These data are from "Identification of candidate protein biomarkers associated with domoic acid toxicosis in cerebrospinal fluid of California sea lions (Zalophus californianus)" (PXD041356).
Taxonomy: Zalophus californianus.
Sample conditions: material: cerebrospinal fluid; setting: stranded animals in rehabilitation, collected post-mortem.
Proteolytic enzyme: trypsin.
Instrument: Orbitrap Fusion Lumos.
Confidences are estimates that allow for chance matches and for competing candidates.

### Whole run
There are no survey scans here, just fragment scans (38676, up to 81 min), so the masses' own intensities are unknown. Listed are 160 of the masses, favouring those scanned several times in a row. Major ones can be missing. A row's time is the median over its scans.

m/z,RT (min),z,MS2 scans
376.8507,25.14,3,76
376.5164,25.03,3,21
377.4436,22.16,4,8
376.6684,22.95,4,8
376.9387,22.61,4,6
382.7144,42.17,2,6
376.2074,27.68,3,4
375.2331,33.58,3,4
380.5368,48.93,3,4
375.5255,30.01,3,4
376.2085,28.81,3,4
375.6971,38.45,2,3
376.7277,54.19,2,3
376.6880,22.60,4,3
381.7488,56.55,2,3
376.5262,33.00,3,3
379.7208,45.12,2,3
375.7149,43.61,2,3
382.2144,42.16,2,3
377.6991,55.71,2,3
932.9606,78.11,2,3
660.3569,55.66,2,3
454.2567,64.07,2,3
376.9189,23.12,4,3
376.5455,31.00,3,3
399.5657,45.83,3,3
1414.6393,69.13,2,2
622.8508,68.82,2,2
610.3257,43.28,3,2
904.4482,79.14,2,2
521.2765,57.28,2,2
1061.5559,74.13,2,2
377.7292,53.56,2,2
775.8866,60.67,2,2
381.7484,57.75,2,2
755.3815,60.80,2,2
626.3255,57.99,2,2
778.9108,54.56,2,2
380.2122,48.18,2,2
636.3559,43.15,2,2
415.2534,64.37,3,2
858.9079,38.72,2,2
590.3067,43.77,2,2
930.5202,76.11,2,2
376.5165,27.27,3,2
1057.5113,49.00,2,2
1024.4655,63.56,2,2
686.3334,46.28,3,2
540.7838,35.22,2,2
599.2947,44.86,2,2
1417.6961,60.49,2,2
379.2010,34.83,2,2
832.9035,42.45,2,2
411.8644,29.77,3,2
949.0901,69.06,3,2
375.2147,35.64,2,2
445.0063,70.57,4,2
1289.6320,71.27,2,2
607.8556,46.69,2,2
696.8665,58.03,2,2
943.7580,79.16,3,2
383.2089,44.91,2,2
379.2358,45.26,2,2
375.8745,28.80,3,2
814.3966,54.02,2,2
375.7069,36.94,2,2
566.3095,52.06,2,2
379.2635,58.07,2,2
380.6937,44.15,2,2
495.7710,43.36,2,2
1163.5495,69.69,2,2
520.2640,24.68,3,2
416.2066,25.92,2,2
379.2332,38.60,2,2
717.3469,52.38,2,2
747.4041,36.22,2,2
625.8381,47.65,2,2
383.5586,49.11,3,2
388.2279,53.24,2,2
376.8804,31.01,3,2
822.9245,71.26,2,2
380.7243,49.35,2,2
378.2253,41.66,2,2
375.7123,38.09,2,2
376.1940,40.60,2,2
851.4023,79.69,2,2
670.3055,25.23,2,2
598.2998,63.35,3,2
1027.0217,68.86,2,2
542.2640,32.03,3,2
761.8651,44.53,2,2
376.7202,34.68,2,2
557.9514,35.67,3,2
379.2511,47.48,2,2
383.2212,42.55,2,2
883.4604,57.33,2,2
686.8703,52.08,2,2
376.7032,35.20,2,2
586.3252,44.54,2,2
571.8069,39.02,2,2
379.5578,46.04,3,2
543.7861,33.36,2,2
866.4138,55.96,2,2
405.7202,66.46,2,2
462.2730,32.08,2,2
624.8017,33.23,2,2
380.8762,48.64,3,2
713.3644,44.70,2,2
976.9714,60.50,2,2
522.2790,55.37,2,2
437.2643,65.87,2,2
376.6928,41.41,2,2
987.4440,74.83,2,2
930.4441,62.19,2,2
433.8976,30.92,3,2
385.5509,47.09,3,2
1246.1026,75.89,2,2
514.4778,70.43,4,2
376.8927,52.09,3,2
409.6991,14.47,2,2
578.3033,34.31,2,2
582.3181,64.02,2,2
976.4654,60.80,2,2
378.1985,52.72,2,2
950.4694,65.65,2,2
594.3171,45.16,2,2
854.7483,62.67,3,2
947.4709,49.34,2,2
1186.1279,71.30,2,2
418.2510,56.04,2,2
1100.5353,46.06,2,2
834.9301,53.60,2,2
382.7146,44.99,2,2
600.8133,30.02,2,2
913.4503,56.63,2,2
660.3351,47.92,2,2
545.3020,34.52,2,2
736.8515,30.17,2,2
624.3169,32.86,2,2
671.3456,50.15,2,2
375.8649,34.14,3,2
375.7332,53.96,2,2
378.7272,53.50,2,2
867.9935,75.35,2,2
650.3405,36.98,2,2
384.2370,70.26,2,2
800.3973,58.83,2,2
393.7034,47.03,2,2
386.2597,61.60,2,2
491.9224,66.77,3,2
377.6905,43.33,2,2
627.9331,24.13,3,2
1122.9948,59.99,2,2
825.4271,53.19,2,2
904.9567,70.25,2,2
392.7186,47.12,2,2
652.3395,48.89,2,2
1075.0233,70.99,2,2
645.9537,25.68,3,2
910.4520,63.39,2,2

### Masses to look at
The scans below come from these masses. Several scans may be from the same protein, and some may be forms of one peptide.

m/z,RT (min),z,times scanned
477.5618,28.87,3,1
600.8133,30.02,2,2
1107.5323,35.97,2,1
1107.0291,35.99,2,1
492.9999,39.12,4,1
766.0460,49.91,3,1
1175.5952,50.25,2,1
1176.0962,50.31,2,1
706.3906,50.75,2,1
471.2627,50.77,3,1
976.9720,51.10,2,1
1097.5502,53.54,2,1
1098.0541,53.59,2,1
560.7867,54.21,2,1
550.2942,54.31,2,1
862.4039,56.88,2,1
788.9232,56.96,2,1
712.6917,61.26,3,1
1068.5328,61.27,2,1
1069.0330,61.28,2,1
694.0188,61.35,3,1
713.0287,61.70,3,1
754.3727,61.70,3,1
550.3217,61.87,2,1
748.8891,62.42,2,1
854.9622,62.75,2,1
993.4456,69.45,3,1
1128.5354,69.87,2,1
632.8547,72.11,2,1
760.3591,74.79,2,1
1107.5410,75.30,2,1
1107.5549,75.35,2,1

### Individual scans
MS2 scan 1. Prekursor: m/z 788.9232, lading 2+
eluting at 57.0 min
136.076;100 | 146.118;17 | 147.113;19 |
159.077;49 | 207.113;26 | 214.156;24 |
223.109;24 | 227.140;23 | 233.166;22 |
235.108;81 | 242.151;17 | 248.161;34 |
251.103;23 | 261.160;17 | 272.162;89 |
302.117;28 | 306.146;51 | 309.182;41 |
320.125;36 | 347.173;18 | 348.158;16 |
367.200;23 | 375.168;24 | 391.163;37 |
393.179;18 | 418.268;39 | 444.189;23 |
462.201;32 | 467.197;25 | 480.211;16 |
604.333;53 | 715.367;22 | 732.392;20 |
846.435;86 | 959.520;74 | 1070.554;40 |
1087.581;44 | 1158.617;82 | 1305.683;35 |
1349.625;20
Fragment annotation: 147.113: y1; 159.077: b2; 214.156: int QL-CO; 233.166: int LF-CO; 242.151: int QL; 248.161: y2; 261.160: int LF; 272.162: b3; 347.173: int FAQ; 418.268: y4; 604.333: y6; 715.367: y7-NH3; 732.392: y7; 846.435: y8; 959.520: y9; 1070.554: y10-NH3; 1087.581: y10; 1158.617: y11; 1305.683: y12
Match: SALFAQLNQGEGITK, near certain
From: Adenylyl cyclase-associated protein (CAP2, A0A6J2DQX0)

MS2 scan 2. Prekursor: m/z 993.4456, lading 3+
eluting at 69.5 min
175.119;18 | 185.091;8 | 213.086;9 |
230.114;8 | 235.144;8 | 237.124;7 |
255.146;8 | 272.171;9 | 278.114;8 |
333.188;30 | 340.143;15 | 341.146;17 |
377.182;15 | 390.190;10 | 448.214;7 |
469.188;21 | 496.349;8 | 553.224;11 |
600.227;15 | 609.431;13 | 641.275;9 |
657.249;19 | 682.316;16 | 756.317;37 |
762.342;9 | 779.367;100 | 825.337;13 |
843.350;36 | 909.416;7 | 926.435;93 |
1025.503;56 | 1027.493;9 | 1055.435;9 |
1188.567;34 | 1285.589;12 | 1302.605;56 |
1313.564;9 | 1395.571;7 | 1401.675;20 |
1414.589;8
Fragment annotation: 175.119: y1; 185.091: int SP; 213.086: int PD; 278.114: int NY; 333.188: y3; 340.143: b3; 341.146: int PDQ; 377.182: int YVN; 390.190: y7++; 448.214: y4; 469.188: b4; 600.227: b5; 657.249: b6; 682.316: y6; 756.317: b7; 762.342: y7-NH3; 779.367: y7; 825.337: b8-H2O; 843.350: b8; 909.416: y8-NH3; 926.435: y8; 1025.503: y9; 1055.435: b10; 1188.567: y10; 1285.589: y11-NH3; 1302.605: y11; 1395.571: b13-H2O; 1401.675: y12
Match: AMHEMGVSPDQETYVNYVFPSFDSAR picked at isotope +1, near certain
From: Leucine-rich PPR motif-containing protein, mitochondrial (LRPPRC, A0A6J2FD72)

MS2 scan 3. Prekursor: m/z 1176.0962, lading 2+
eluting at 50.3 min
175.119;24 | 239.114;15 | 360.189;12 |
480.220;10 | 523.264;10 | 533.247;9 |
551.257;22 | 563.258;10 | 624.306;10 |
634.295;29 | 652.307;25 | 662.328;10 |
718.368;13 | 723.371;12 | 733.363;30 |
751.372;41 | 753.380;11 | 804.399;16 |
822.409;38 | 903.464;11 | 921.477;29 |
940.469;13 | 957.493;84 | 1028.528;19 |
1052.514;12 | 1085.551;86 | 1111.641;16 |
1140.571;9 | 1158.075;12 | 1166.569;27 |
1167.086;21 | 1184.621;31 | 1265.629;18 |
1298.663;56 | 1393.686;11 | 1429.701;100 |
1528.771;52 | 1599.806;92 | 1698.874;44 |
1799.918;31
Fragment annotation: 175.119: y1; 239.114: int TH; 480.220: int PGSTH; 523.264: a6; 533.247: b6-H2O; 551.257: b6; 624.306: a7; 634.295: b7-H2O; 652.307: b7; 718.368: y7; 733.363: b8-H2O; 751.372: b8; 804.399: b9-H2O; 822.409: b9; 903.464: b10-H2O; 921.477: b10; 940.469: y10-NH3; 957.493: y10; 1028.528: y11; 1052.514: b11; 1085.551: y12; 1166.569: b12; 1167.086: precursor-NH3++; 1184.621: y13; 1265.629: b13; 1298.663: y14; 1393.686: b15; 1429.701: y15; 1528.771: y16; 1599.806: y17; 1698.874: y18; 1799.918: y19
Match: APGSTHTVAVMNVGAPAAGMNAAVR picked at isotope +1, near certain
From: ATP-dependent 6-phosphofructokinase (PFKM, A0A6J2CYR1)

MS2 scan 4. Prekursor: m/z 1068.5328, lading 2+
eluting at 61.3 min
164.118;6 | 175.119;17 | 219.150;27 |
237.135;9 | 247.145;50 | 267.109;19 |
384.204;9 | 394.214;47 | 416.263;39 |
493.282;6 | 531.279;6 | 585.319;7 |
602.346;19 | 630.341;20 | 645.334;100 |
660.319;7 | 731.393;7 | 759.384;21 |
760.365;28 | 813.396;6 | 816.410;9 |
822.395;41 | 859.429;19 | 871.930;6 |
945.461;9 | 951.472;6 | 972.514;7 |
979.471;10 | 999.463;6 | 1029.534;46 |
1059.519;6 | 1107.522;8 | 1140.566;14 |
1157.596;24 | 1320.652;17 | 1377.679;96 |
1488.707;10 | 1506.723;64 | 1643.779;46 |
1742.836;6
Fragment annotation: 175.119: y1; 219.150: a2; 237.135: int VH; 247.145: b2; 267.109: int HE; 384.204: int FVH; 394.214: b3; 416.263: y3; 493.282: b4; 602.346: a5; 630.341: b5; 645.334: y6; 731.393: a6; 759.384: b6; 760.365: y7; 813.396: y15-H2O++; 816.410: b7; 822.395: y15++; 859.429: y8; 871.930: y16++; 945.461: y17++; 951.472: a8; 972.514: y9; 979.471: b8; 1029.534: y10; 1059.519: precursor-H2O++; 1107.522: b9; 1140.566: y11-NH3; 1157.596: y11; 1320.652: y12; 1377.679: y13; 1488.707: y14-H2O; 1506.723: y14; 1643.779: y15; 1742.836: y16
Match: VFFVHEGYQGLVDGGDQIR, near certain
From: ATP-dependent 6-phosphofructokinase (PFKM, A0A6J2CYR1)

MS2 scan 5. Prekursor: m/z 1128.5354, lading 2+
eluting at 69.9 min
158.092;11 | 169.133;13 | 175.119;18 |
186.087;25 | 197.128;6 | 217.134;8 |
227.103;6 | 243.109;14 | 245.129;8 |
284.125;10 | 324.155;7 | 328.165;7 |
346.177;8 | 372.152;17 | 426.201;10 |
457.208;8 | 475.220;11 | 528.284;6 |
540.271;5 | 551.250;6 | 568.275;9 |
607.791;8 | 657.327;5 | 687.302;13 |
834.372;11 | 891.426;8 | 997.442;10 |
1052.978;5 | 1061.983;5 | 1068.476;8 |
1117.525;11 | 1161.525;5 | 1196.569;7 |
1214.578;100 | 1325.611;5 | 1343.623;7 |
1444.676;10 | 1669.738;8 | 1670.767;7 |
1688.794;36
Fragment annotation: 158.092: a2; 169.133: int PV-CO; 186.087: b2; 197.128: int PV; 217.134: int PF-CO; 227.103: int EP; 243.109: b3; 245.129: int PF; 284.125: int GEP; 324.155: int EPP; 328.165: int PFT-H2O; 346.177: int PFT; 372.152: b4; 475.220: int PFTE; 528.284: y4; 551.250: b6-NH3; 568.275: b6; 607.791: y10++; 657.327: y5; 687.302: int PPESFE; 891.426: y7; 1117.525: y9; 1196.569: y10-H2O; 1214.578: y10; 1325.611: y11-H2O; 1343.623: y11; 1444.676: y12; 1670.767: y14-H2O; 1688.794: y14
Match: NAGEPVPFTEPPESFEFYAK, near certain
From: Leucine-rich PPR motif-containing protein, mitochondrial (LRPPRC, A0A6J2FD72)

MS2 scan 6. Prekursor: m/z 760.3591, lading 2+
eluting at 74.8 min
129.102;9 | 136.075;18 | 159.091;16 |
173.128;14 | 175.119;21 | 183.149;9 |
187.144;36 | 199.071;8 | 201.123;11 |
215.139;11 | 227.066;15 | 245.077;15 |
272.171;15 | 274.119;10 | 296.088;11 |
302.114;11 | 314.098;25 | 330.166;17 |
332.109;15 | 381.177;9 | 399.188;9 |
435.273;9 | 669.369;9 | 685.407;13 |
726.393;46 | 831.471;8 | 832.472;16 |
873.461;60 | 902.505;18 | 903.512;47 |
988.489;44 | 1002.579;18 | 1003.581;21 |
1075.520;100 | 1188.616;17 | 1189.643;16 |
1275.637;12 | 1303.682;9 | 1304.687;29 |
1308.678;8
Fragment annotation: 173.128: int SL-CO; 175.119: y1; 201.123: int SL; 227.066: b2-H2O; 245.077: b2; 314.098: b3-H2O; 332.109: b3; 435.273: y3; 669.369: y5; 726.393: y6; 873.461: y7; 988.489: y8; 1075.520: y9; 1275.637: y11
Match: EDSLSDFGSFFLR, near certain
From: Leucine-rich PPR motif-containing protein, mitochondrial (LRPPRC, A0A6J2FD72)

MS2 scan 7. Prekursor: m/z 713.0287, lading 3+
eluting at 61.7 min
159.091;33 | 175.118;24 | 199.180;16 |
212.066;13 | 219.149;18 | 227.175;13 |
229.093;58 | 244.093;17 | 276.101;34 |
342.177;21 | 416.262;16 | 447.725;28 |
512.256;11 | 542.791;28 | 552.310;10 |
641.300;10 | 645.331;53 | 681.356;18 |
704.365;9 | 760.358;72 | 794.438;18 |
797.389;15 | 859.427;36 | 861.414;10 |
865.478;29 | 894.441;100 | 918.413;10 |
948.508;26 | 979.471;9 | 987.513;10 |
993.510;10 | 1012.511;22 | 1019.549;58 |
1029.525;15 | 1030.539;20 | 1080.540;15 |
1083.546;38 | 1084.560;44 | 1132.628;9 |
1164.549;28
Fragment annotation: 175.118: y1; 219.149: a2; 416.262: y3; 645.331: y6; 760.358: y7; 859.427: y8; 979.471: b8; 1012.511: y10-NH3; 1029.525: y10; 1164.549: b10
Match: VFFVHEGYQGLVDGGDQIR picked at isotope +1, very likely
From: ATP-dependent 6-phosphofructokinase (PFKM, A0A6J2CYR1)

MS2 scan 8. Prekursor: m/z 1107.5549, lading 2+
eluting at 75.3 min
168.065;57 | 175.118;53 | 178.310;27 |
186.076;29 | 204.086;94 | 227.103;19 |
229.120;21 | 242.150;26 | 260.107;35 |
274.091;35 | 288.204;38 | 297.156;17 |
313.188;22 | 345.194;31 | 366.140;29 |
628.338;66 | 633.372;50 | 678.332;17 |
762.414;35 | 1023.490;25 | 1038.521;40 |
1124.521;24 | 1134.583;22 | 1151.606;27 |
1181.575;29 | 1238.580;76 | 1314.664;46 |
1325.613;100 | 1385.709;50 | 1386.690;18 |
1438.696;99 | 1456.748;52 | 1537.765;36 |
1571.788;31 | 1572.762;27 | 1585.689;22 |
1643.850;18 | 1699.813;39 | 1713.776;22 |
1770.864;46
Fragment annotation: 175.118: y1; 242.150: int AGL; 260.107: b3; 288.204: y2; 313.188: int AGLA; 633.372: y5; 762.414: y6; 1038.521: y8; 1134.583: y9-NH3; 1151.606: y9; 1314.664: y10; 1385.709: y11; 1456.748: y12; 1571.788: y13; 1699.813: y15; 1770.864: y16
Match: MAGLAAGADAAYIFEEPFTIR, near certain
From: ATP-dependent 6-phosphofructokinase (PFKM, A0A6J2CYR1)

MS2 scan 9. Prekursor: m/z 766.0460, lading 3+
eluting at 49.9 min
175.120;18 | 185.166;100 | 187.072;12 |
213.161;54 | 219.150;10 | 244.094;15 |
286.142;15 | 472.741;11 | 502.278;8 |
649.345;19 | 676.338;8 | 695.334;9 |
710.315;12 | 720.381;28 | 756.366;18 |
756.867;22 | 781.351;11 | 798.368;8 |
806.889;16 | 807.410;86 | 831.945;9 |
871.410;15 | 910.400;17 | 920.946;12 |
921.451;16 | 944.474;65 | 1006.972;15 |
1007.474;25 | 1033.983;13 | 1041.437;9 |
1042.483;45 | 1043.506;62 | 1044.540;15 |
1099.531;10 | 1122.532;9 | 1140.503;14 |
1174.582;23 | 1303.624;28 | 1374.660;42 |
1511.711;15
Fragment annotation: 175.120: y1; 185.166: a2; 213.161: b2; 244.094: int AGD; 472.741: y8++; 502.278: y4; 649.345: y5; 720.381: y6; 756.366: y13++; 756.867: y13++ 13C; 798.368: y14-NH3++; 806.889: y14++; 807.410: y7; 871.410: y15++; 920.946: y16++; 921.451: y16++ 13C; 944.474: y8; 1006.972: y18++; 1007.474: y18++ 13C; 1033.983: y19-NH3++; 1042.483: y19++; 1174.582: y10; 1303.624: y11; 1374.660: y12; 1511.711: y13
Match: VLAGDVETHAEMVHSAFQAQR, near certain
From: Adenylyl cyclase-associated protein (CAP2, A0A6J2DQX0)

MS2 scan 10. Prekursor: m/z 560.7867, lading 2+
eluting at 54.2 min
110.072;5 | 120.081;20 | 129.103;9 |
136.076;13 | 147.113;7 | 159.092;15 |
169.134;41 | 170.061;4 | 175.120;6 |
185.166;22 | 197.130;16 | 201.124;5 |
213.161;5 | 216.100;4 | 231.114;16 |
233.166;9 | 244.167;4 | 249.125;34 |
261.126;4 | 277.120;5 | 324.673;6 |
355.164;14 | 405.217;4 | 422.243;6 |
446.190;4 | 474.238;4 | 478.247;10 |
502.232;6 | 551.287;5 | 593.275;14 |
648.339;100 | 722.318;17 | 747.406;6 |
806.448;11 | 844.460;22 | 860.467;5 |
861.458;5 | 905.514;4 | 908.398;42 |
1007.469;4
Fragment annotation: 120.081: immonium F; 129.103: y1-H2O; 147.113: y1; 169.134: int PV-CO; 197.130: int PV; 249.125: a2; 277.120: b2; 324.673: y5++; 355.164: int PEQ; 405.217: y3-NH3; 422.243: y3; 502.232: int PEQF; 551.287: y4; 648.339: y5; 747.406: y6; 844.460: y7
Match: EFPVPEQFK, near certain
From: Adenylyl cyclase-associated protein (CAP2, A0A6J2DQX0)
Apparently also in the isolation window: LVWEDAMTR, charge 2, m/z 560.78; its peaks: 175.120: y1; 213.161: b2; 478.247: y4; 593.275: y5; 722.318: y6; 908.398: y7; 1007.469: y8

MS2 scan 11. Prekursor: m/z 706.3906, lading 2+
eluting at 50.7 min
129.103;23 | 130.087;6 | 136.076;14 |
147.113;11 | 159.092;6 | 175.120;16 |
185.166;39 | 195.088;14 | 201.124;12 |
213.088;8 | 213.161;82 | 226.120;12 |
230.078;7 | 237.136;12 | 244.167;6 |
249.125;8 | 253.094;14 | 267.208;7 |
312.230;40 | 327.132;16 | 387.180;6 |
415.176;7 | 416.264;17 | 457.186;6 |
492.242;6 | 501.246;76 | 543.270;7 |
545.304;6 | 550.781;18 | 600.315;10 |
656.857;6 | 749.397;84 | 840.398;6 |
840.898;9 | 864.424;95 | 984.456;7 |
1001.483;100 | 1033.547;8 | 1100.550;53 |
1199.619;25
Fragment annotation: 175.120: y1; 185.166: a2; 213.161: b2; 237.136: int VH; 253.094: int HD; 312.230: b3; 416.264: y4; 457.186: int HDGF; 492.242: y9-H2O++; 501.246: y9++; 545.304: y5; 550.781: y10++; 600.315: y11++; 656.857: y12++; 749.397: y7; 864.424: y8; 984.456: y9-NH3; 1001.483: y9; 1100.550: y10; 1199.619: y11
Match: VLVVHDGFEGLAR, near certain
From: ATP-dependent 6-phosphofructokinase (PFKM, A0A6J2CYR1)

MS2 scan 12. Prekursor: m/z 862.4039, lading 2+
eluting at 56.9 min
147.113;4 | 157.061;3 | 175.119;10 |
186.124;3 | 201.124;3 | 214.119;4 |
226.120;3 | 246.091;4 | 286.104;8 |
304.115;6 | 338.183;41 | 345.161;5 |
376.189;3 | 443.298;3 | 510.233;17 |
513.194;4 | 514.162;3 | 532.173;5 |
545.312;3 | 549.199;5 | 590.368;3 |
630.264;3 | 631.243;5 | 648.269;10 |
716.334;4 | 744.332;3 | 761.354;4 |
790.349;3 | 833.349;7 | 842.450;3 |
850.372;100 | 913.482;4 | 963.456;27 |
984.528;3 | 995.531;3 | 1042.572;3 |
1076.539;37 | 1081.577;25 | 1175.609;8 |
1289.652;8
Fragment annotation: 157.061: b2-H2O; 175.119: y1; 186.124: int NV-CO; 214.119: int NV; 226.120: int PQ; 246.091: int MN; 286.104: b3-H2O; 304.115: b3; 338.183: y2; 345.161: int MNV; 510.233: y4; 513.194: int PQDGD; 532.173: b5-NH3; 549.199: b5; 631.243: b6-NH3; 648.269: b6; 744.332: b7-NH3; 761.354: b7; 833.349: y7-NH3; 850.372: y7; 963.456: y8; 1076.539: y9; 1175.609: y10; 1289.652: y11
Match: SSEMNVLIPQDGDYR, near certain
From: Adenylyl cyclase-associated protein (CAP2, A0A6J2DQX0)

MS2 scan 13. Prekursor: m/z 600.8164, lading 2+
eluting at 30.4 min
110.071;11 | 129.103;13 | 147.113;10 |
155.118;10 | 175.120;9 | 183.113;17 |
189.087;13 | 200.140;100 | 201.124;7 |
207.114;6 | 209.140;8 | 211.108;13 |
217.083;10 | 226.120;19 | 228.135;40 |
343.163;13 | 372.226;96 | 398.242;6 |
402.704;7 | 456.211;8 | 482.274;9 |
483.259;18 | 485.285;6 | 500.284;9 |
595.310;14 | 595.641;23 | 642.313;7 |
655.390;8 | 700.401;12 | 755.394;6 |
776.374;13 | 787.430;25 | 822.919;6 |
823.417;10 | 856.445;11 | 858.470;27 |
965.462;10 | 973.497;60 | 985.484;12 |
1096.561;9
Fragment annotation: 129.103: y1-H2O; 147.113: y1; 183.113: int TV-H2O; 189.087: int ST; 200.140: a2; 201.124: int TV; 211.108: b2-NH3; 226.120: int QP; 228.135: b2; 343.163: b3; 372.226: y3; 482.274: y4-H2O; 483.259: y4-NH3; 500.284: y4; 700.401: y6; 787.430: y7; 858.470: y8; 973.497: y9
Match: NLDASTVQPQK, near certain
From: High mobility group nucleosome-binding domain-containing protein 4 (HMGN4, A0A6J2DTR5)

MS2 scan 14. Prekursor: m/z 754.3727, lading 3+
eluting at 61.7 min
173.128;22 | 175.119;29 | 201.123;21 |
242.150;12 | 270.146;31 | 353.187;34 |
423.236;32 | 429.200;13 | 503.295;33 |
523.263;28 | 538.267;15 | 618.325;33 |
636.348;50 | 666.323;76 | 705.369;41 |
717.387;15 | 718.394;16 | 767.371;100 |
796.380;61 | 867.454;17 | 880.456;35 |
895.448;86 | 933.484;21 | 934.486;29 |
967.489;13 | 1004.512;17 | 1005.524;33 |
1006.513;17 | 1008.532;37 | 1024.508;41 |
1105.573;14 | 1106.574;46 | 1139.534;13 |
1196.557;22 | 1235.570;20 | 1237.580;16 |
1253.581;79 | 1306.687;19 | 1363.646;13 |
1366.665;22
Fragment annotation: 173.128: int SL-CO; 175.119: y1; 201.123: int SL; 423.236: y3; 523.263: b5; 538.267: y4; 636.348: b6; 666.323: y6; 767.371: y7; 796.380: b7; 867.454: a8; 880.456: y8; 895.448: b8; 967.489: y9; 1008.532: b9; 1024.508: y10; 1139.534: y11; 1196.557: y12; 1235.570: y13-H2O; 1253.581: y13; 1363.646: b14-H2O; 1366.665: y14
Match: HGITNLC[Carbamidomethyl]VIGGDGSLTGADTFR, near certain
From: ATP-dependent 6-phosphofructokinase (PFKM, A0A6J2CYR1)

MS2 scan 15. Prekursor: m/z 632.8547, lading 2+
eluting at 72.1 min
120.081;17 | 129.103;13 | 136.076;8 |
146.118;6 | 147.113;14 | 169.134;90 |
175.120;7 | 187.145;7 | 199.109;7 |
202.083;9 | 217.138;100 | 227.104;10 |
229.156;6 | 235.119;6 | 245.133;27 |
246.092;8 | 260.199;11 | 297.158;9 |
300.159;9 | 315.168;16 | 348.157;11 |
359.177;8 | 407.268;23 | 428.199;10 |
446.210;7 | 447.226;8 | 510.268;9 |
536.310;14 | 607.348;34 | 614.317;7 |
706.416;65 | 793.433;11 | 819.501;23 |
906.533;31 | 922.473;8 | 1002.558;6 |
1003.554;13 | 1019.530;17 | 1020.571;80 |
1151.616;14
Fragment annotation: 120.081: immonium F; 129.103: y1-H2O; 147.113: y1; 202.083: int NS; 217.138: a2; 245.133: b2; 246.092: int MN; 260.199: y2; 297.158: int NSI-H2O; 300.159: int VAE; 315.168: int NSI; 348.157: int AEF; 359.177: b3; 407.268: y3; 428.199: b4-H2O; 446.210: b4; 447.226: int VAEF; 536.310: y4; 607.348: y5; 706.416: y6; 819.501: y7; 906.533: y8; 1002.558: y9-H2O; 1003.554: y9-NH3; 1020.571: y9; 1151.616: y10
Match: LMNSIVAEFLK, near certain
From: Adenylyl cyclase-associated protein (CAP2, A0A6J2DQX0)

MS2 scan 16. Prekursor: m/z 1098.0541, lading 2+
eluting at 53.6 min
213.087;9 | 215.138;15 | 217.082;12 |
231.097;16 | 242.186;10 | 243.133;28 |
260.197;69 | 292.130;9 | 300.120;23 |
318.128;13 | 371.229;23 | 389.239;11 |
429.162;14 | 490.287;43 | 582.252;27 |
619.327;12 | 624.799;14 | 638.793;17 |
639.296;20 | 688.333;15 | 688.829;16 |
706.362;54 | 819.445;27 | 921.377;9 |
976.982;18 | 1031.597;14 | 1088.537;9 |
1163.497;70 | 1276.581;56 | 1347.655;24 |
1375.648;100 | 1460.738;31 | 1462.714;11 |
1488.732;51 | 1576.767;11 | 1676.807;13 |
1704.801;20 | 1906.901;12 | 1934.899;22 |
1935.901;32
Fragment annotation: 213.087: int ET-H2O; 215.138: a2; 217.082: int SE; 231.097: int ET; 242.186: y2-H2O; 243.133: b2; 260.197: y2; 292.130: int YQ; 300.120: int SET-H2O; 318.128: int SET; 371.229: y3-H2O; 389.239: y3; 490.287: y4; 582.252: b9++; 619.327: y5; 638.793: b10++; 639.296: b10++ 13C; 688.333: b11++; 688.829: b11++ 13C; 706.362: y6; 819.445: y7; 1031.597: y9; 1088.537: precursor-H2O++; 1163.497: b9; 1276.581: b10; 1347.655: a11; 1375.648: b11; 1460.738: a12; 1488.732: b12; 1676.807: a14; 1704.801: b14; 1906.901: a16; 1934.899: b16; 1935.901: b16 13C
Match: IEYQEDRNDLVISETELK picked at isotope +1, near certain
From: Adenylyl cyclase-associated protein (CAP2, A0A6J2DQX0)

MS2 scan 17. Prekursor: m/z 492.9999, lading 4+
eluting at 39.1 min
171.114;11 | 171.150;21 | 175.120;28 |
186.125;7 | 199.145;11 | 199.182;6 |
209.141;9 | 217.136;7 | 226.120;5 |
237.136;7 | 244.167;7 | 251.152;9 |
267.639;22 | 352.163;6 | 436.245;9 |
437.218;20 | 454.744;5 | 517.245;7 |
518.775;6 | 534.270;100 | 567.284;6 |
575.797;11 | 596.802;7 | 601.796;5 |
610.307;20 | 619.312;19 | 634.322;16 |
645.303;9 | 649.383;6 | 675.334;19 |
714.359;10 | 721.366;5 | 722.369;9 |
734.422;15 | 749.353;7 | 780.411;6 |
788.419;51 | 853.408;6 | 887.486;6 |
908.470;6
Fragment annotation: 171.114: int LG; 175.120: y1; 226.120: b2-NH3; 267.639: y4++; 437.218: y3; 454.744: b8++; 517.245: y4-NH3; 518.775: b9++; 534.270: y4; 567.284: b11-NH3++; 575.797: b11++; 610.307: b12-H2O++; 619.312: b12++; 649.383: b6; 714.359: y6-H2O
Match: KNVLGHMQQGGSPTPFDR, near certain
From: ATP-dependent 6-phosphofructokinase (PFKM, A0A6J2CYR1)

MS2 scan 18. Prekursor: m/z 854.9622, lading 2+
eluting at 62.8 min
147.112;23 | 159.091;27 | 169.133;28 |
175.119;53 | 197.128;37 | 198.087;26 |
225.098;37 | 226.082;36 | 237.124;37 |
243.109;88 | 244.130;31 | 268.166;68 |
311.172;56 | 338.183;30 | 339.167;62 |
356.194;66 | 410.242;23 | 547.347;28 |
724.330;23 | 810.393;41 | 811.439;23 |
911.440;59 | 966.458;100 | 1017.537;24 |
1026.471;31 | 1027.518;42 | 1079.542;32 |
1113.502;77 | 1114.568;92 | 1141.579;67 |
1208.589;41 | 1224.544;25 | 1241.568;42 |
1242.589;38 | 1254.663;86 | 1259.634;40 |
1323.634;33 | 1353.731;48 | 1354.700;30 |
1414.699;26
Fragment annotation: 147.112: y1; 225.098: b2-H2O; 226.082: b2-NH3; 243.109: b2; 338.183: b3-H2O; 339.167: b3-NH3; 356.194: b3; 547.347: y5; 1141.579: y10; 1254.663: y11; 1353.731: y12
Match: QNIVLNSETYSSLIK, near certain
From: Leucine-rich PPR motif-containing protein, mitochondrial (LRPPRC, A0A6J2FD72)
Apparently also in the isolation window: TIHQEDELIEIQSDTGTWYQR, charge 3, m/z 854.74; its peaks: 175.119: y1; 724.330: b6; 810.393: y6; 911.440: y7; 966.458: b8; 1026.471: y8; 1079.542: b9; 1113.502: y9; 1208.589: b10

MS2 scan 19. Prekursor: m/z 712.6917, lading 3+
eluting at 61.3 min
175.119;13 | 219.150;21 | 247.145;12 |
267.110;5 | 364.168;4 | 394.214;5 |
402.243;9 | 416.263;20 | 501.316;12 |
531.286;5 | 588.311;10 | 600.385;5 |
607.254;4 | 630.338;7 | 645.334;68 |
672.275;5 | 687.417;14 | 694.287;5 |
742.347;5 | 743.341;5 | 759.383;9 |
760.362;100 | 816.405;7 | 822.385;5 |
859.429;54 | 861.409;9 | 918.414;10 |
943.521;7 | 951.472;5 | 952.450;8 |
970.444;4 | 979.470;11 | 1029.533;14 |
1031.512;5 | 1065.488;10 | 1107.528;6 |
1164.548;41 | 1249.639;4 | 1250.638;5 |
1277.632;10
Same neutral mass as scan 4, in a different charge state and at about the same time. Shared peaks include that scan's b8, b9, y1, y3, y6, y7, y8 and y10.
Fragment annotation: 175.119: y1; 219.150: a2; 247.145: b2; 267.110: int HE; 394.214: b3; 416.263: y3; 531.286: y4; 588.311: y5; 630.338: b5; 645.334: y6; 742.347: y7-H2O; 743.341: y7-NH3; 759.383: b6; 760.362: y7; 816.405: b7; 859.429: y8; 951.472: a8; 979.470: b8; 1029.533: y10; 1107.528: b9; 1164.548: b10; 1249.639: a11; 1250.638: a11 13C; 1277.632: b11
Match: VFFVHEGYQGLVDGGDQIR, near certain
From: ATP-dependent 6-phosphofructokinase (PFKM, A0A6J2CYR1)

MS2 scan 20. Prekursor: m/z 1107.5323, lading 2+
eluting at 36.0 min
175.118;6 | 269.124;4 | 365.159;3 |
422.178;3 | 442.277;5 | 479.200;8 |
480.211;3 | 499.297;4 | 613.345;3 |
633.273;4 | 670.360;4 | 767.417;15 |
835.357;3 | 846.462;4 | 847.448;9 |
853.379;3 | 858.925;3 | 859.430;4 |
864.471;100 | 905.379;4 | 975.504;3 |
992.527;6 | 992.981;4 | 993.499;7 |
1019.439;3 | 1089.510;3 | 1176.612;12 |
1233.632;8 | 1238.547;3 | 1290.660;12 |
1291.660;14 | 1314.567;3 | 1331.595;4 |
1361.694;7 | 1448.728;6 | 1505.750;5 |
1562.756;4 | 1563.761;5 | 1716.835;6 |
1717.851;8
Fragment annotation: 175.118: y1; 269.124: int GGGP; 365.159: b6-H2O; 422.178: b7-H2O; 442.277: y4; 479.200: b8-H2O; 499.297: y5; 613.345: y7; 633.273: b10-H2O; 670.360: y8; 767.417: y9; 847.448: y10-NH3; 858.925: y21++; 859.430: y21++ 13C; 864.471: y10; 905.379: b14-H2O; 975.504: y11-NH3; 992.527: y11; 992.981: y25++; 1019.439: b16-H2O; 1176.612: y13; 1233.632: y14; 1290.660: y15; 1291.660: y15 13C; 1331.595: b19-H2O; 1361.694: y16; 1448.728: y17; 1505.750: y18; 1562.756: y19; 1563.761: y19 13C; 1716.835: y21; 1717.851: y21 13C
Match: GGGGPGGGPGGGSAGGPSQPPGGGGPGIR picked at isotope +1, near certain
From: Far upstream element-binding protein 2 (LOC113917464, A0A6J2CG36)

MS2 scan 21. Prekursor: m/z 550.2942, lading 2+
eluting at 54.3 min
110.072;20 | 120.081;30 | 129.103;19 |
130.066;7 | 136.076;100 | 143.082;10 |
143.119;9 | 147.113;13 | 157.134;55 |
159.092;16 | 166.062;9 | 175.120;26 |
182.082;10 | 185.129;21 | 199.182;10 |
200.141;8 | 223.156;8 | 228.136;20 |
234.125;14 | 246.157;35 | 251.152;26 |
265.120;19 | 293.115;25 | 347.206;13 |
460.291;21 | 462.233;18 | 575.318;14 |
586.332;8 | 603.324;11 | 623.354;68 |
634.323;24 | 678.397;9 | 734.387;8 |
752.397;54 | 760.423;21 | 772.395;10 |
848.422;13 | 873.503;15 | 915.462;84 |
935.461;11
Fragment annotation: 136.076: immonium Y; 157.134: a2; 175.120: y1; 185.129: b2; 246.157: y2; 265.120: int YE-CO; 293.115: int YE; 347.206: y3; 460.291: y4; 623.354: y5; 734.387: y6-H2O; 752.397: y6; 915.462: y7
Match: ALYEYLTAR, near certain
From: Leucine-rich PPR motif-containing protein, mitochondrial (LRPPRC, A0A6J2FD72)

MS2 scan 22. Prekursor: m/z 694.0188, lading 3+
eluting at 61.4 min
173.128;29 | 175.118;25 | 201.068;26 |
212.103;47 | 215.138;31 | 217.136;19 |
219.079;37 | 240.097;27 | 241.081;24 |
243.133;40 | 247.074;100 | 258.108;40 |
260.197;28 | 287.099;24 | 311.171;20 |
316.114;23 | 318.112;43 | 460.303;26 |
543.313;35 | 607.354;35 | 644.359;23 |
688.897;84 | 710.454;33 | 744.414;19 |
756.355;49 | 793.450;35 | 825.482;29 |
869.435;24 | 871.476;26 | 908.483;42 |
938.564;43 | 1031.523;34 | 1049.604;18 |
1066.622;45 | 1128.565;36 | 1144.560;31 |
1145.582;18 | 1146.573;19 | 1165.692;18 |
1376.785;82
Fragment annotation: 212.103: int PN; 219.079: a2; 240.097: int EQ-H2O; 247.074: b2; 258.108: int EQ; 260.197: y2; 311.171: int PNV; 316.114: int DAE; 318.112: b3; 688.897: y12++; 710.454: y6; 744.414: y13-H2O++; 825.482: y7; 908.483: y16-H2O++; 938.564: y8; 1049.604: y9-NH3; 1066.622: y9; 1165.692: y10; 1376.785: y12
Match: MDAEQEPNVQLDHLSLLK, near certain
From: Nucleobindin-1 (NUCB1, A0A6J2FBH1)

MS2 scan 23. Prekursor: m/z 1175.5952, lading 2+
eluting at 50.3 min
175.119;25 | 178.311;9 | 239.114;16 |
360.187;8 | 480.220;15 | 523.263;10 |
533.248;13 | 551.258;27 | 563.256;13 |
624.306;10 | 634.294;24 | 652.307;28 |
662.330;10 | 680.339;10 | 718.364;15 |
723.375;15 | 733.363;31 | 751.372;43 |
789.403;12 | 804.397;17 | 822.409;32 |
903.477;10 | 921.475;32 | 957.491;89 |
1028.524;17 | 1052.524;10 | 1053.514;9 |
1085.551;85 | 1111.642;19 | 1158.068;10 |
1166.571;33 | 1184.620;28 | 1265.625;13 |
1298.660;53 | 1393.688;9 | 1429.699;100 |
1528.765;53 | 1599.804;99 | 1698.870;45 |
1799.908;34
Fragment annotation: 175.119: y1; 239.114: int TH; 480.220: int PGSTH; 523.263: a6; 533.248: b6-H2O; 551.258: b6; 624.306: b13-H2O++; 634.294: b7-H2O; 652.307: b7; 718.364: y7; 723.375: a8; 733.363: b8-H2O; 751.372: b8; 789.403: y8; 804.397: b9-H2O; 822.409: b9; 903.477: b10-H2O; 921.475: b10; 957.491: y10; 1028.524: y11; 1052.524: b11; 1085.551: y12; 1166.571: b12; 1184.620: y13; 1265.625: b13; 1298.660: y14; 1393.688: b15; 1429.699: y15; 1528.765: y16; 1599.804: y17; 1698.870: y18; 1799.908: y19
Match: APGSTHTVAVMNVGAPAAGMNAAVR, near certain
From: ATP-dependent 6-phosphofructokinase (PFKM, A0A6J2CYR1)

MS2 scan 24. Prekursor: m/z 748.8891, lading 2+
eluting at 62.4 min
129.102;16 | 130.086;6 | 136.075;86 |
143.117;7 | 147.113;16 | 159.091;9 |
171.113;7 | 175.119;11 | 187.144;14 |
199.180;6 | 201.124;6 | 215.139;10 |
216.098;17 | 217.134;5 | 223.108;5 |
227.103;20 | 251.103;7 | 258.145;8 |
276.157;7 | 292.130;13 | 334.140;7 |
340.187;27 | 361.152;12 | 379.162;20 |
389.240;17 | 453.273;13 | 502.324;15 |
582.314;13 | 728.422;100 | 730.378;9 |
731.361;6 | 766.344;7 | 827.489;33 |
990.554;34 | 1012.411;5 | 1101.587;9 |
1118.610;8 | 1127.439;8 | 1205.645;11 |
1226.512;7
Fragment annotation: 129.102: y1-H2O; 130.086: y1-NH3; 136.075: immonium Y; 147.113: y1; 216.098: int SQ; 223.108: int YS-CO; 227.103: int PE; 251.103: int YS; 258.145: y2-H2O; 276.157: y2; 292.130: b3; 340.187: int PEI; 361.152: b4-H2O; 379.162: b4; 389.240: y3; 453.273: int PEIL; 502.324: y4; 582.314: int PEILE; 728.422: y6; 827.489: y7; 990.554: y8; 1101.587: y9-NH3; 1118.610: y9; 1205.645: y10
Match: AGYSQYVPEILEK, near certain
From: Leucine-rich PPR motif-containing protein, mitochondrial (LRPPRC, A0A6J2FD72)

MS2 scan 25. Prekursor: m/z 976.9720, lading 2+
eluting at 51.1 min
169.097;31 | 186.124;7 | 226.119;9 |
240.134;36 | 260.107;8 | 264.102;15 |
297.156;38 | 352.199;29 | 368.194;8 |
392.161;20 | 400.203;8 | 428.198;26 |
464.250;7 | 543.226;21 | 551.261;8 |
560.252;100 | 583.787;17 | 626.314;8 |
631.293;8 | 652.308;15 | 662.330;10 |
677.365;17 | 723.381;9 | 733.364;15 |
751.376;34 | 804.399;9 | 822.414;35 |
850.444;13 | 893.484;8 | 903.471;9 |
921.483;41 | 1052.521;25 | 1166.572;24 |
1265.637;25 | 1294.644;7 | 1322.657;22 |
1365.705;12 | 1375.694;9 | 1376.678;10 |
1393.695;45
Compared with scan 23, the neutral mass is about 397.25 Da lighter. Shared peaks include that scan's b7, b8, b9, b10, b11, b12, b13 and b15. Moved by the same mass: that scan's y8 to 392.161 (y4 here), y10 to 560.252 (y6 here), y11 to 631.293 (y7 here).
Fragment annotation: 169.097: b2; 226.119: b3; 240.134: int APA; 260.107: int AGM; 264.102: y2; 297.156: int GAPA; 392.161: y4; 428.198: int PAAGM; 543.226: y6-NH3; 551.261: b6; 560.252: y6; 583.787: b12++; 631.293: y7; 652.308: b7; 723.381: a8; 733.364: b8-H2O; 751.376: b8; 804.399: b9-H2O; 822.414: b9; 893.484: a10; 903.471: b10-H2O; 921.483: b10; 1052.521: b11; 1166.572: b12; 1265.637: b13; 1322.657: b14; 1365.705: a15; 1375.694: b15-H2O; 1376.678: b15-NH3; 1393.695: b15
Match: APGSTHTVAVMNVGAPAAGMN, near certain
From: ATP-dependent 6-phosphofructokinase (PFKM, A0A6J2CYR1)

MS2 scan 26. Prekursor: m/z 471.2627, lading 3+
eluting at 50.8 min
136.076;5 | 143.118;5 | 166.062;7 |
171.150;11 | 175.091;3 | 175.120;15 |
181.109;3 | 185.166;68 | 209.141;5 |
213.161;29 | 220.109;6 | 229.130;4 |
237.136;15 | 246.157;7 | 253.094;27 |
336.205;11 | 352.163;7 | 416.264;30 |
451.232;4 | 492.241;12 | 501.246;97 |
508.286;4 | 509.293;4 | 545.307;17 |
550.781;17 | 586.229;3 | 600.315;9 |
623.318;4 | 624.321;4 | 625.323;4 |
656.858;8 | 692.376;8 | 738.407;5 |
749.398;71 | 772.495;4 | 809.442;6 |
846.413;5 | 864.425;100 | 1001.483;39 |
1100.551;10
Same neutral mass as scan 11, at another charge and at about the same time. Recurring here: that scan's y7, y8, y9, y9++, y10, y10++, y11++ and y12++.
Fragment annotation: 175.120: y1; 185.166: a2; 209.141: int VH-CO; 213.161: b2; 229.130: y2-NH3; 237.136: int VH; 246.157: y2; 253.094: int HD; 336.205: int VVH; 352.163: int VHD; 416.264: y4; 451.232: int VVHD; 492.241: y9-H2O++; 501.246: y9++; 545.307: y5; 550.781: y10++; 600.315: y11++; 656.858: y12++; 692.376: y6; 749.398: y7; 846.413: y8-H2O; 864.425: y8; 1001.483: y9; 1100.551: y10
Match: VLVVHDGFEGLAR, near certain
From: ATP-dependent 6-phosphofructokinase (PFKM, A0A6J2CYR1)

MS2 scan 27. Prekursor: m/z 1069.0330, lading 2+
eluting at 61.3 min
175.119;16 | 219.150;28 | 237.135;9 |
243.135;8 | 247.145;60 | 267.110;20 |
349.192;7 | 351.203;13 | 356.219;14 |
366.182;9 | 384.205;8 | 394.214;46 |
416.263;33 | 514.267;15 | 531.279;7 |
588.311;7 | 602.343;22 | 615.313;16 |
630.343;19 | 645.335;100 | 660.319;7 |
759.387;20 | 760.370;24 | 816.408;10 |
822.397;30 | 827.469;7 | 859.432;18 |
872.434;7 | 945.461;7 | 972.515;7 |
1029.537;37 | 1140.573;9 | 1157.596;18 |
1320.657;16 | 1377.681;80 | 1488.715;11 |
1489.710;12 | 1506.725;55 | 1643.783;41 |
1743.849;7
Fragment annotation: 175.119: y1; 219.150: a2; 237.135: int VH; 247.145: b2; 267.110: int HE; 366.182: int VHE; 384.205: int FVH; 394.214: b3; 416.263: y3; 514.267: y4-NH3; 588.311: y5; 630.343: b5; 645.335: y6; 759.387: b6; 816.408: b7; 822.397: y15++; 859.432: y8; 945.461: y17++; 972.515: y9; 1029.537: y10; 1140.573: y11-NH3; 1157.596: y11; 1320.657: y12; 1377.681: y13; 1488.715: y14-H2O; 1489.710: y14-NH3; 1506.725: y14; 1643.783: y15
Match: VFFVHEGYQGLVDGGDQIR picked at isotope +1, near certain
From: ATP-dependent 6-phosphofructokinase (PFKM, A0A6J2CYR1)

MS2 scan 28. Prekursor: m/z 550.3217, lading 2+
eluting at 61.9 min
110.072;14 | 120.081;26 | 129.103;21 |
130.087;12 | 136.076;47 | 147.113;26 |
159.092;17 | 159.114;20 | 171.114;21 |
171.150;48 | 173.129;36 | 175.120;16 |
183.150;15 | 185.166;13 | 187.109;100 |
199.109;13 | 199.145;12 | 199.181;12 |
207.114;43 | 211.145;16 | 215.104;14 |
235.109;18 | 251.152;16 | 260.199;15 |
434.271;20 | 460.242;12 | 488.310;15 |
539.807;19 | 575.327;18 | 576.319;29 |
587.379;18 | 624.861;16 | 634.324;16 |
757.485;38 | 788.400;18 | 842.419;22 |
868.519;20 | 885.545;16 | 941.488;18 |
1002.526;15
Fragment annotation: 129.103: y1-H2O; 130.087: y1-NH3; 147.113: y1; 187.109: a2; 215.104: b2; 260.199: y2; 434.271: y8-H2O++; 488.310: y4; 587.379: y5; 757.485: y7; 868.519: y8-NH3; 885.545: y8
Match: DVQGIVEVLK, near certain
From: Leucine-rich PPR motif-containing protein, mitochondrial (LRPPRC, A0A6J2FD72)

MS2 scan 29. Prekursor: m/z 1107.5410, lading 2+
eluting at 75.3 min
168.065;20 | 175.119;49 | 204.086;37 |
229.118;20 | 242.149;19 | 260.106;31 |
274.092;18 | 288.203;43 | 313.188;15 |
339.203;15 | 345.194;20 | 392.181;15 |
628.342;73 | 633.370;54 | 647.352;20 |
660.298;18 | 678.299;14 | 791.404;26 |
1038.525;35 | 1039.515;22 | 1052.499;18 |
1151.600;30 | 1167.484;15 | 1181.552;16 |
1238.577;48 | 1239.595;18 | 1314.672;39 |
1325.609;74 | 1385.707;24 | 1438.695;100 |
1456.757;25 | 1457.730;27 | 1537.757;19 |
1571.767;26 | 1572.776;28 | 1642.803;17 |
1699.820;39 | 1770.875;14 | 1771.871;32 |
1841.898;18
Same precursor as scan 8 and at about the same time. The peaks in common include scan 8's y8, y9, y10, y11, y12, y13, y15 and y16.
Fragment annotation: 175.119: y1; 242.149: int AGL; 260.106: b3; 288.203: y2; 313.188: int AGLA; 633.370: y5; 1038.525: y8; 1151.600: y9; 1314.672: y10; 1385.707: y11; 1456.757: y12; 1571.767: y13; 1572.776: y13 13C; 1642.803: y14; 1699.820: y15; 1770.875: y16; 1841.898: y17
Match: MAGLAAGADAAYIFEEPFTIR, very likely
From: ATP-dependent 6-phosphofructokinase (PFKM, A0A6J2CYR1)

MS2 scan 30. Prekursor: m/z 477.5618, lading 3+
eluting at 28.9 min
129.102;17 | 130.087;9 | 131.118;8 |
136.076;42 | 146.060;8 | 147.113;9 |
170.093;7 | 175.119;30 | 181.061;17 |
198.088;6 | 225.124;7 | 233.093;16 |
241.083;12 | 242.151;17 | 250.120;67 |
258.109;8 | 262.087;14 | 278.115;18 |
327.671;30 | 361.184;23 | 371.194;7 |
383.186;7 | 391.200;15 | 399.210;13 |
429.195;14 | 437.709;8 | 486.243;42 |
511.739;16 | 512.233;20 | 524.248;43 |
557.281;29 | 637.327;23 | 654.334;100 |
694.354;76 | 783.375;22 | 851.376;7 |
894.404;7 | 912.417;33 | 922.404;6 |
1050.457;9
Fragment annotation: 136.076: immonium Y; 175.119: y1; 242.151: int LQ; 250.120: a2; 258.109: int QE; 278.115: b2; 327.671: y6++; 371.194: int LQE; 383.186: y7-H2O++; 391.200: b3; 399.210: y3; 486.243: y4; 511.739: y9-H2O++; 512.233: y9-NH3++; 557.281: y5; 654.334: y6; 783.375: y7; 894.404: y8-H2O; 912.417: y8
Match: NYLQEEPASSHR, near certain
From: Leucine-rich PPR motif-containing protein, mitochondrial (LRPPRC, A0A6J2FD72)

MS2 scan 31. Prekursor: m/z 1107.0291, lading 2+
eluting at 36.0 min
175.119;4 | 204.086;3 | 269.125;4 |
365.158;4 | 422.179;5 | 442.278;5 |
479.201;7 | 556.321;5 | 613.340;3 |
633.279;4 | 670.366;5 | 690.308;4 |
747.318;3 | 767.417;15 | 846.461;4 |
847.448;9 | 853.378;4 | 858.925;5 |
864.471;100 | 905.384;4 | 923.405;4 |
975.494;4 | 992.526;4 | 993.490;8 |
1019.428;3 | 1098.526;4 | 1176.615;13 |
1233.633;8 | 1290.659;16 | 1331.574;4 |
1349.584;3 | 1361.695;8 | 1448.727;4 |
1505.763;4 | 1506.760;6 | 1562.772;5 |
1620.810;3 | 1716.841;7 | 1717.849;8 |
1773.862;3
Fragment annotation: 175.119: y1; 269.125: int GGGP; 365.158: b6-H2O; 422.179: b7-H2O; 442.278: y4; 479.201: b8-H2O; 556.321: y6; 613.340: y7; 633.279: b10-H2O; 670.366: y8; 747.318: b12-H2O; 767.417: y9; 847.448: y10-NH3; 858.925: y21++; 864.471: y10; 905.384: b14-H2O; 923.405: b14; 975.494: y11-NH3; 992.526: y11; 1019.428: b16-H2O; 1176.615: y13; 1233.633: y14; 1290.659: y15; 1331.574: b19-H2O; 1349.584: b19; 1361.695: y16; 1448.727: y17; 1505.763: y18; 1506.760: y18 13C; 1562.772: y19; 1716.841: y21; 1717.849: y21 13C; 1773.862: y22
Match: GGGGPGGGPGGGSAGGPSQPPGGGGPGIR, near certain
From: Far upstream element-binding protein 2 (LOC113917464, A0A6J2CG36)

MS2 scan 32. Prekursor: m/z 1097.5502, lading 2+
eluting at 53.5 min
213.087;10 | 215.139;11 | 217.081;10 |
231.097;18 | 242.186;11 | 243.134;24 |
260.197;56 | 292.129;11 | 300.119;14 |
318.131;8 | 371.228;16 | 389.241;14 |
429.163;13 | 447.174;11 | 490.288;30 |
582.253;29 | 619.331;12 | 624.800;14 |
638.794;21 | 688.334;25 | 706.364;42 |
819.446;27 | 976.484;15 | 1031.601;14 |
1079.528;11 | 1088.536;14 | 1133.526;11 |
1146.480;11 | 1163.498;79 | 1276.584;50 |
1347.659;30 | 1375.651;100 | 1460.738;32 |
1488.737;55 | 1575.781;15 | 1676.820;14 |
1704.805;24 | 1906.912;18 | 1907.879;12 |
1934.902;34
Fragment annotation: 213.087: int ET-H2O; 215.139: a2; 217.081: int SE; 231.097: int ET; 242.186: y2-H2O; 243.134: b2; 260.197: y2; 292.129: int YQ; 300.119: int SET-H2O; 318.131: int SET; 371.228: y3-H2O; 389.241: y3; 447.174: int SETE; 490.288: y4; 582.253: b9++; 619.331: y5; 638.794: b10++; 688.334: b11++; 706.364: y6; 819.446: y7; 976.484: y16++; 1031.601: y9; 1088.536: precursor-H2O++; 1146.480: b9-NH3; 1163.498: b9; 1276.584: b10; 1347.659: a11; 1375.651: b11; 1460.738: a12; 1488.737: b12; 1575.781: b13; 1676.820: a14; 1704.805: b14; 1906.912: a16; 1934.902: b16
Match: IEYQEDRNDLVISETELK, near certain
From: Adenylyl cyclase-associated protein (CAP2, A0A6J2DQX0)

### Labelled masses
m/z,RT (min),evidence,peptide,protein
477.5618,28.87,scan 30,NYLQEEPASSHR,LRPPRC
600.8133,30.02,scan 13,NLDASTVQPQK,HMGN4
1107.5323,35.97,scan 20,GGGGPGGGPGGGSAGGPSQPPGGGGPGIR picked at isotope +1,Far upstream element-binding protein 2 (A0A6J2CG36)
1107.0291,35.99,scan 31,GGGGPGGGPGGGSAGGPSQPPGGGGPGIR,Far upstream element-binding protein 2 (A0A6J2CG36)
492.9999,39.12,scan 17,KNVLGHMQQGGSPTPFDR,PFKM
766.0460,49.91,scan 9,VLAGDVETHAEMVHSAFQAQR,CAP2
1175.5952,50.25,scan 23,APGSTHTVAVMNVGAPAAGMNAAVR,PFKM
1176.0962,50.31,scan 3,APGSTHTVAVMNVGAPAAGMNAAVR picked at isotope +1,PFKM
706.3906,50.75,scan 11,VLVVHDGFEGLAR,PFKM
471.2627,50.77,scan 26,VLVVHDGFEGLAR,PFKM
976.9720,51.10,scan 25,APGSTHTVAVMNVGAPAAGMN,PFKM
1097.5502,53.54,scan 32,IEYQEDRNDLVISETELK,CAP2
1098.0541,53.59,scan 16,IEYQEDRNDLVISETELK picked at isotope +1,CAP2
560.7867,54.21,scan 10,EFPVPEQFK,CAP2
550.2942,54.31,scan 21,ALYEYLTAR,LRPPRC
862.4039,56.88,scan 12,SSEMNVLIPQDGDYR,CAP2
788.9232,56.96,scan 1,SALFAQLNQGEGITK,CAP2
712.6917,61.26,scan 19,VFFVHEGYQGLVDGGDQIR,PFKM
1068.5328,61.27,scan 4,VFFVHEGYQGLVDGGDQIR,PFKM
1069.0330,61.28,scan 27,VFFVHEGYQGLVDGGDQIR picked at isotope +1,PFKM
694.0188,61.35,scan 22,MDAEQEPNVQLDHLSLLK,NUCB1
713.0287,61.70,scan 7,VFFVHEGYQGLVDGGDQIR picked at isotope +1,PFKM
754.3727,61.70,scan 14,HGITNLC[Carbamidomethyl]VIGGDGSLTGADTFR,PFKM
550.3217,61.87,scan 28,DVQGIVEVLK,LRPPRC
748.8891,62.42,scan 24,AGYSQYVPEILEK,LRPPRC
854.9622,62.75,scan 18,QNIVLNSETYSSLIK,LRPPRC
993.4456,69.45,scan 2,AMHEMGVSPDQETYVNYVFPSFDSAR picked at isotope +1,LRPPRC
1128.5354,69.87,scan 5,NAGEPVPFTEPPESFEFYAK,LRPPRC
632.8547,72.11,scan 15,LMNSIVAEFLK,CAP2
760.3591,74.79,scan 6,EDSLSDFGSFFLR,LRPPRC
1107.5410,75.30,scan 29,MAGLAAGADAAYIFEEPFTIR,PFKM
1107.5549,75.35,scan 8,MAGLAAGADAAYIFEEPFTIR,PFKM

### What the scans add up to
- Scans 1, 9, 10, 12, 15, 16 and 32: 6 peptides of Adenylyl cyclase-associated protein (CAP2, A0A6J2DQX0). These scans cover residues 72-82, 86-106, 281-295, 354-371 and 457-480 of its 497 residues.
- Scans 2, 5, 6, 18, 21, 24, 28 and 30: 8 peptides of Leucine-rich PPR motif-containing protein, mitochondrial (LRPPRC, A0A6J2FD72). These scans cover residues 67-78, 316-328, 367-379, 455-490, 1062-1076, 1340-1348 and 1366-1385 of its 1395 residues.
- Scans 3, 4, 7, 8, 11, 14, 17, 19, 23, 25, 26, 27 and 29: 7 peptides of ATP-dependent 6-phosphofructokinase (PFKM, A0A6J2CYR1). These scans cover residues 119-137, 179-200, 469-493, 506-518, 656-676 and 729-746 of its 853 residues.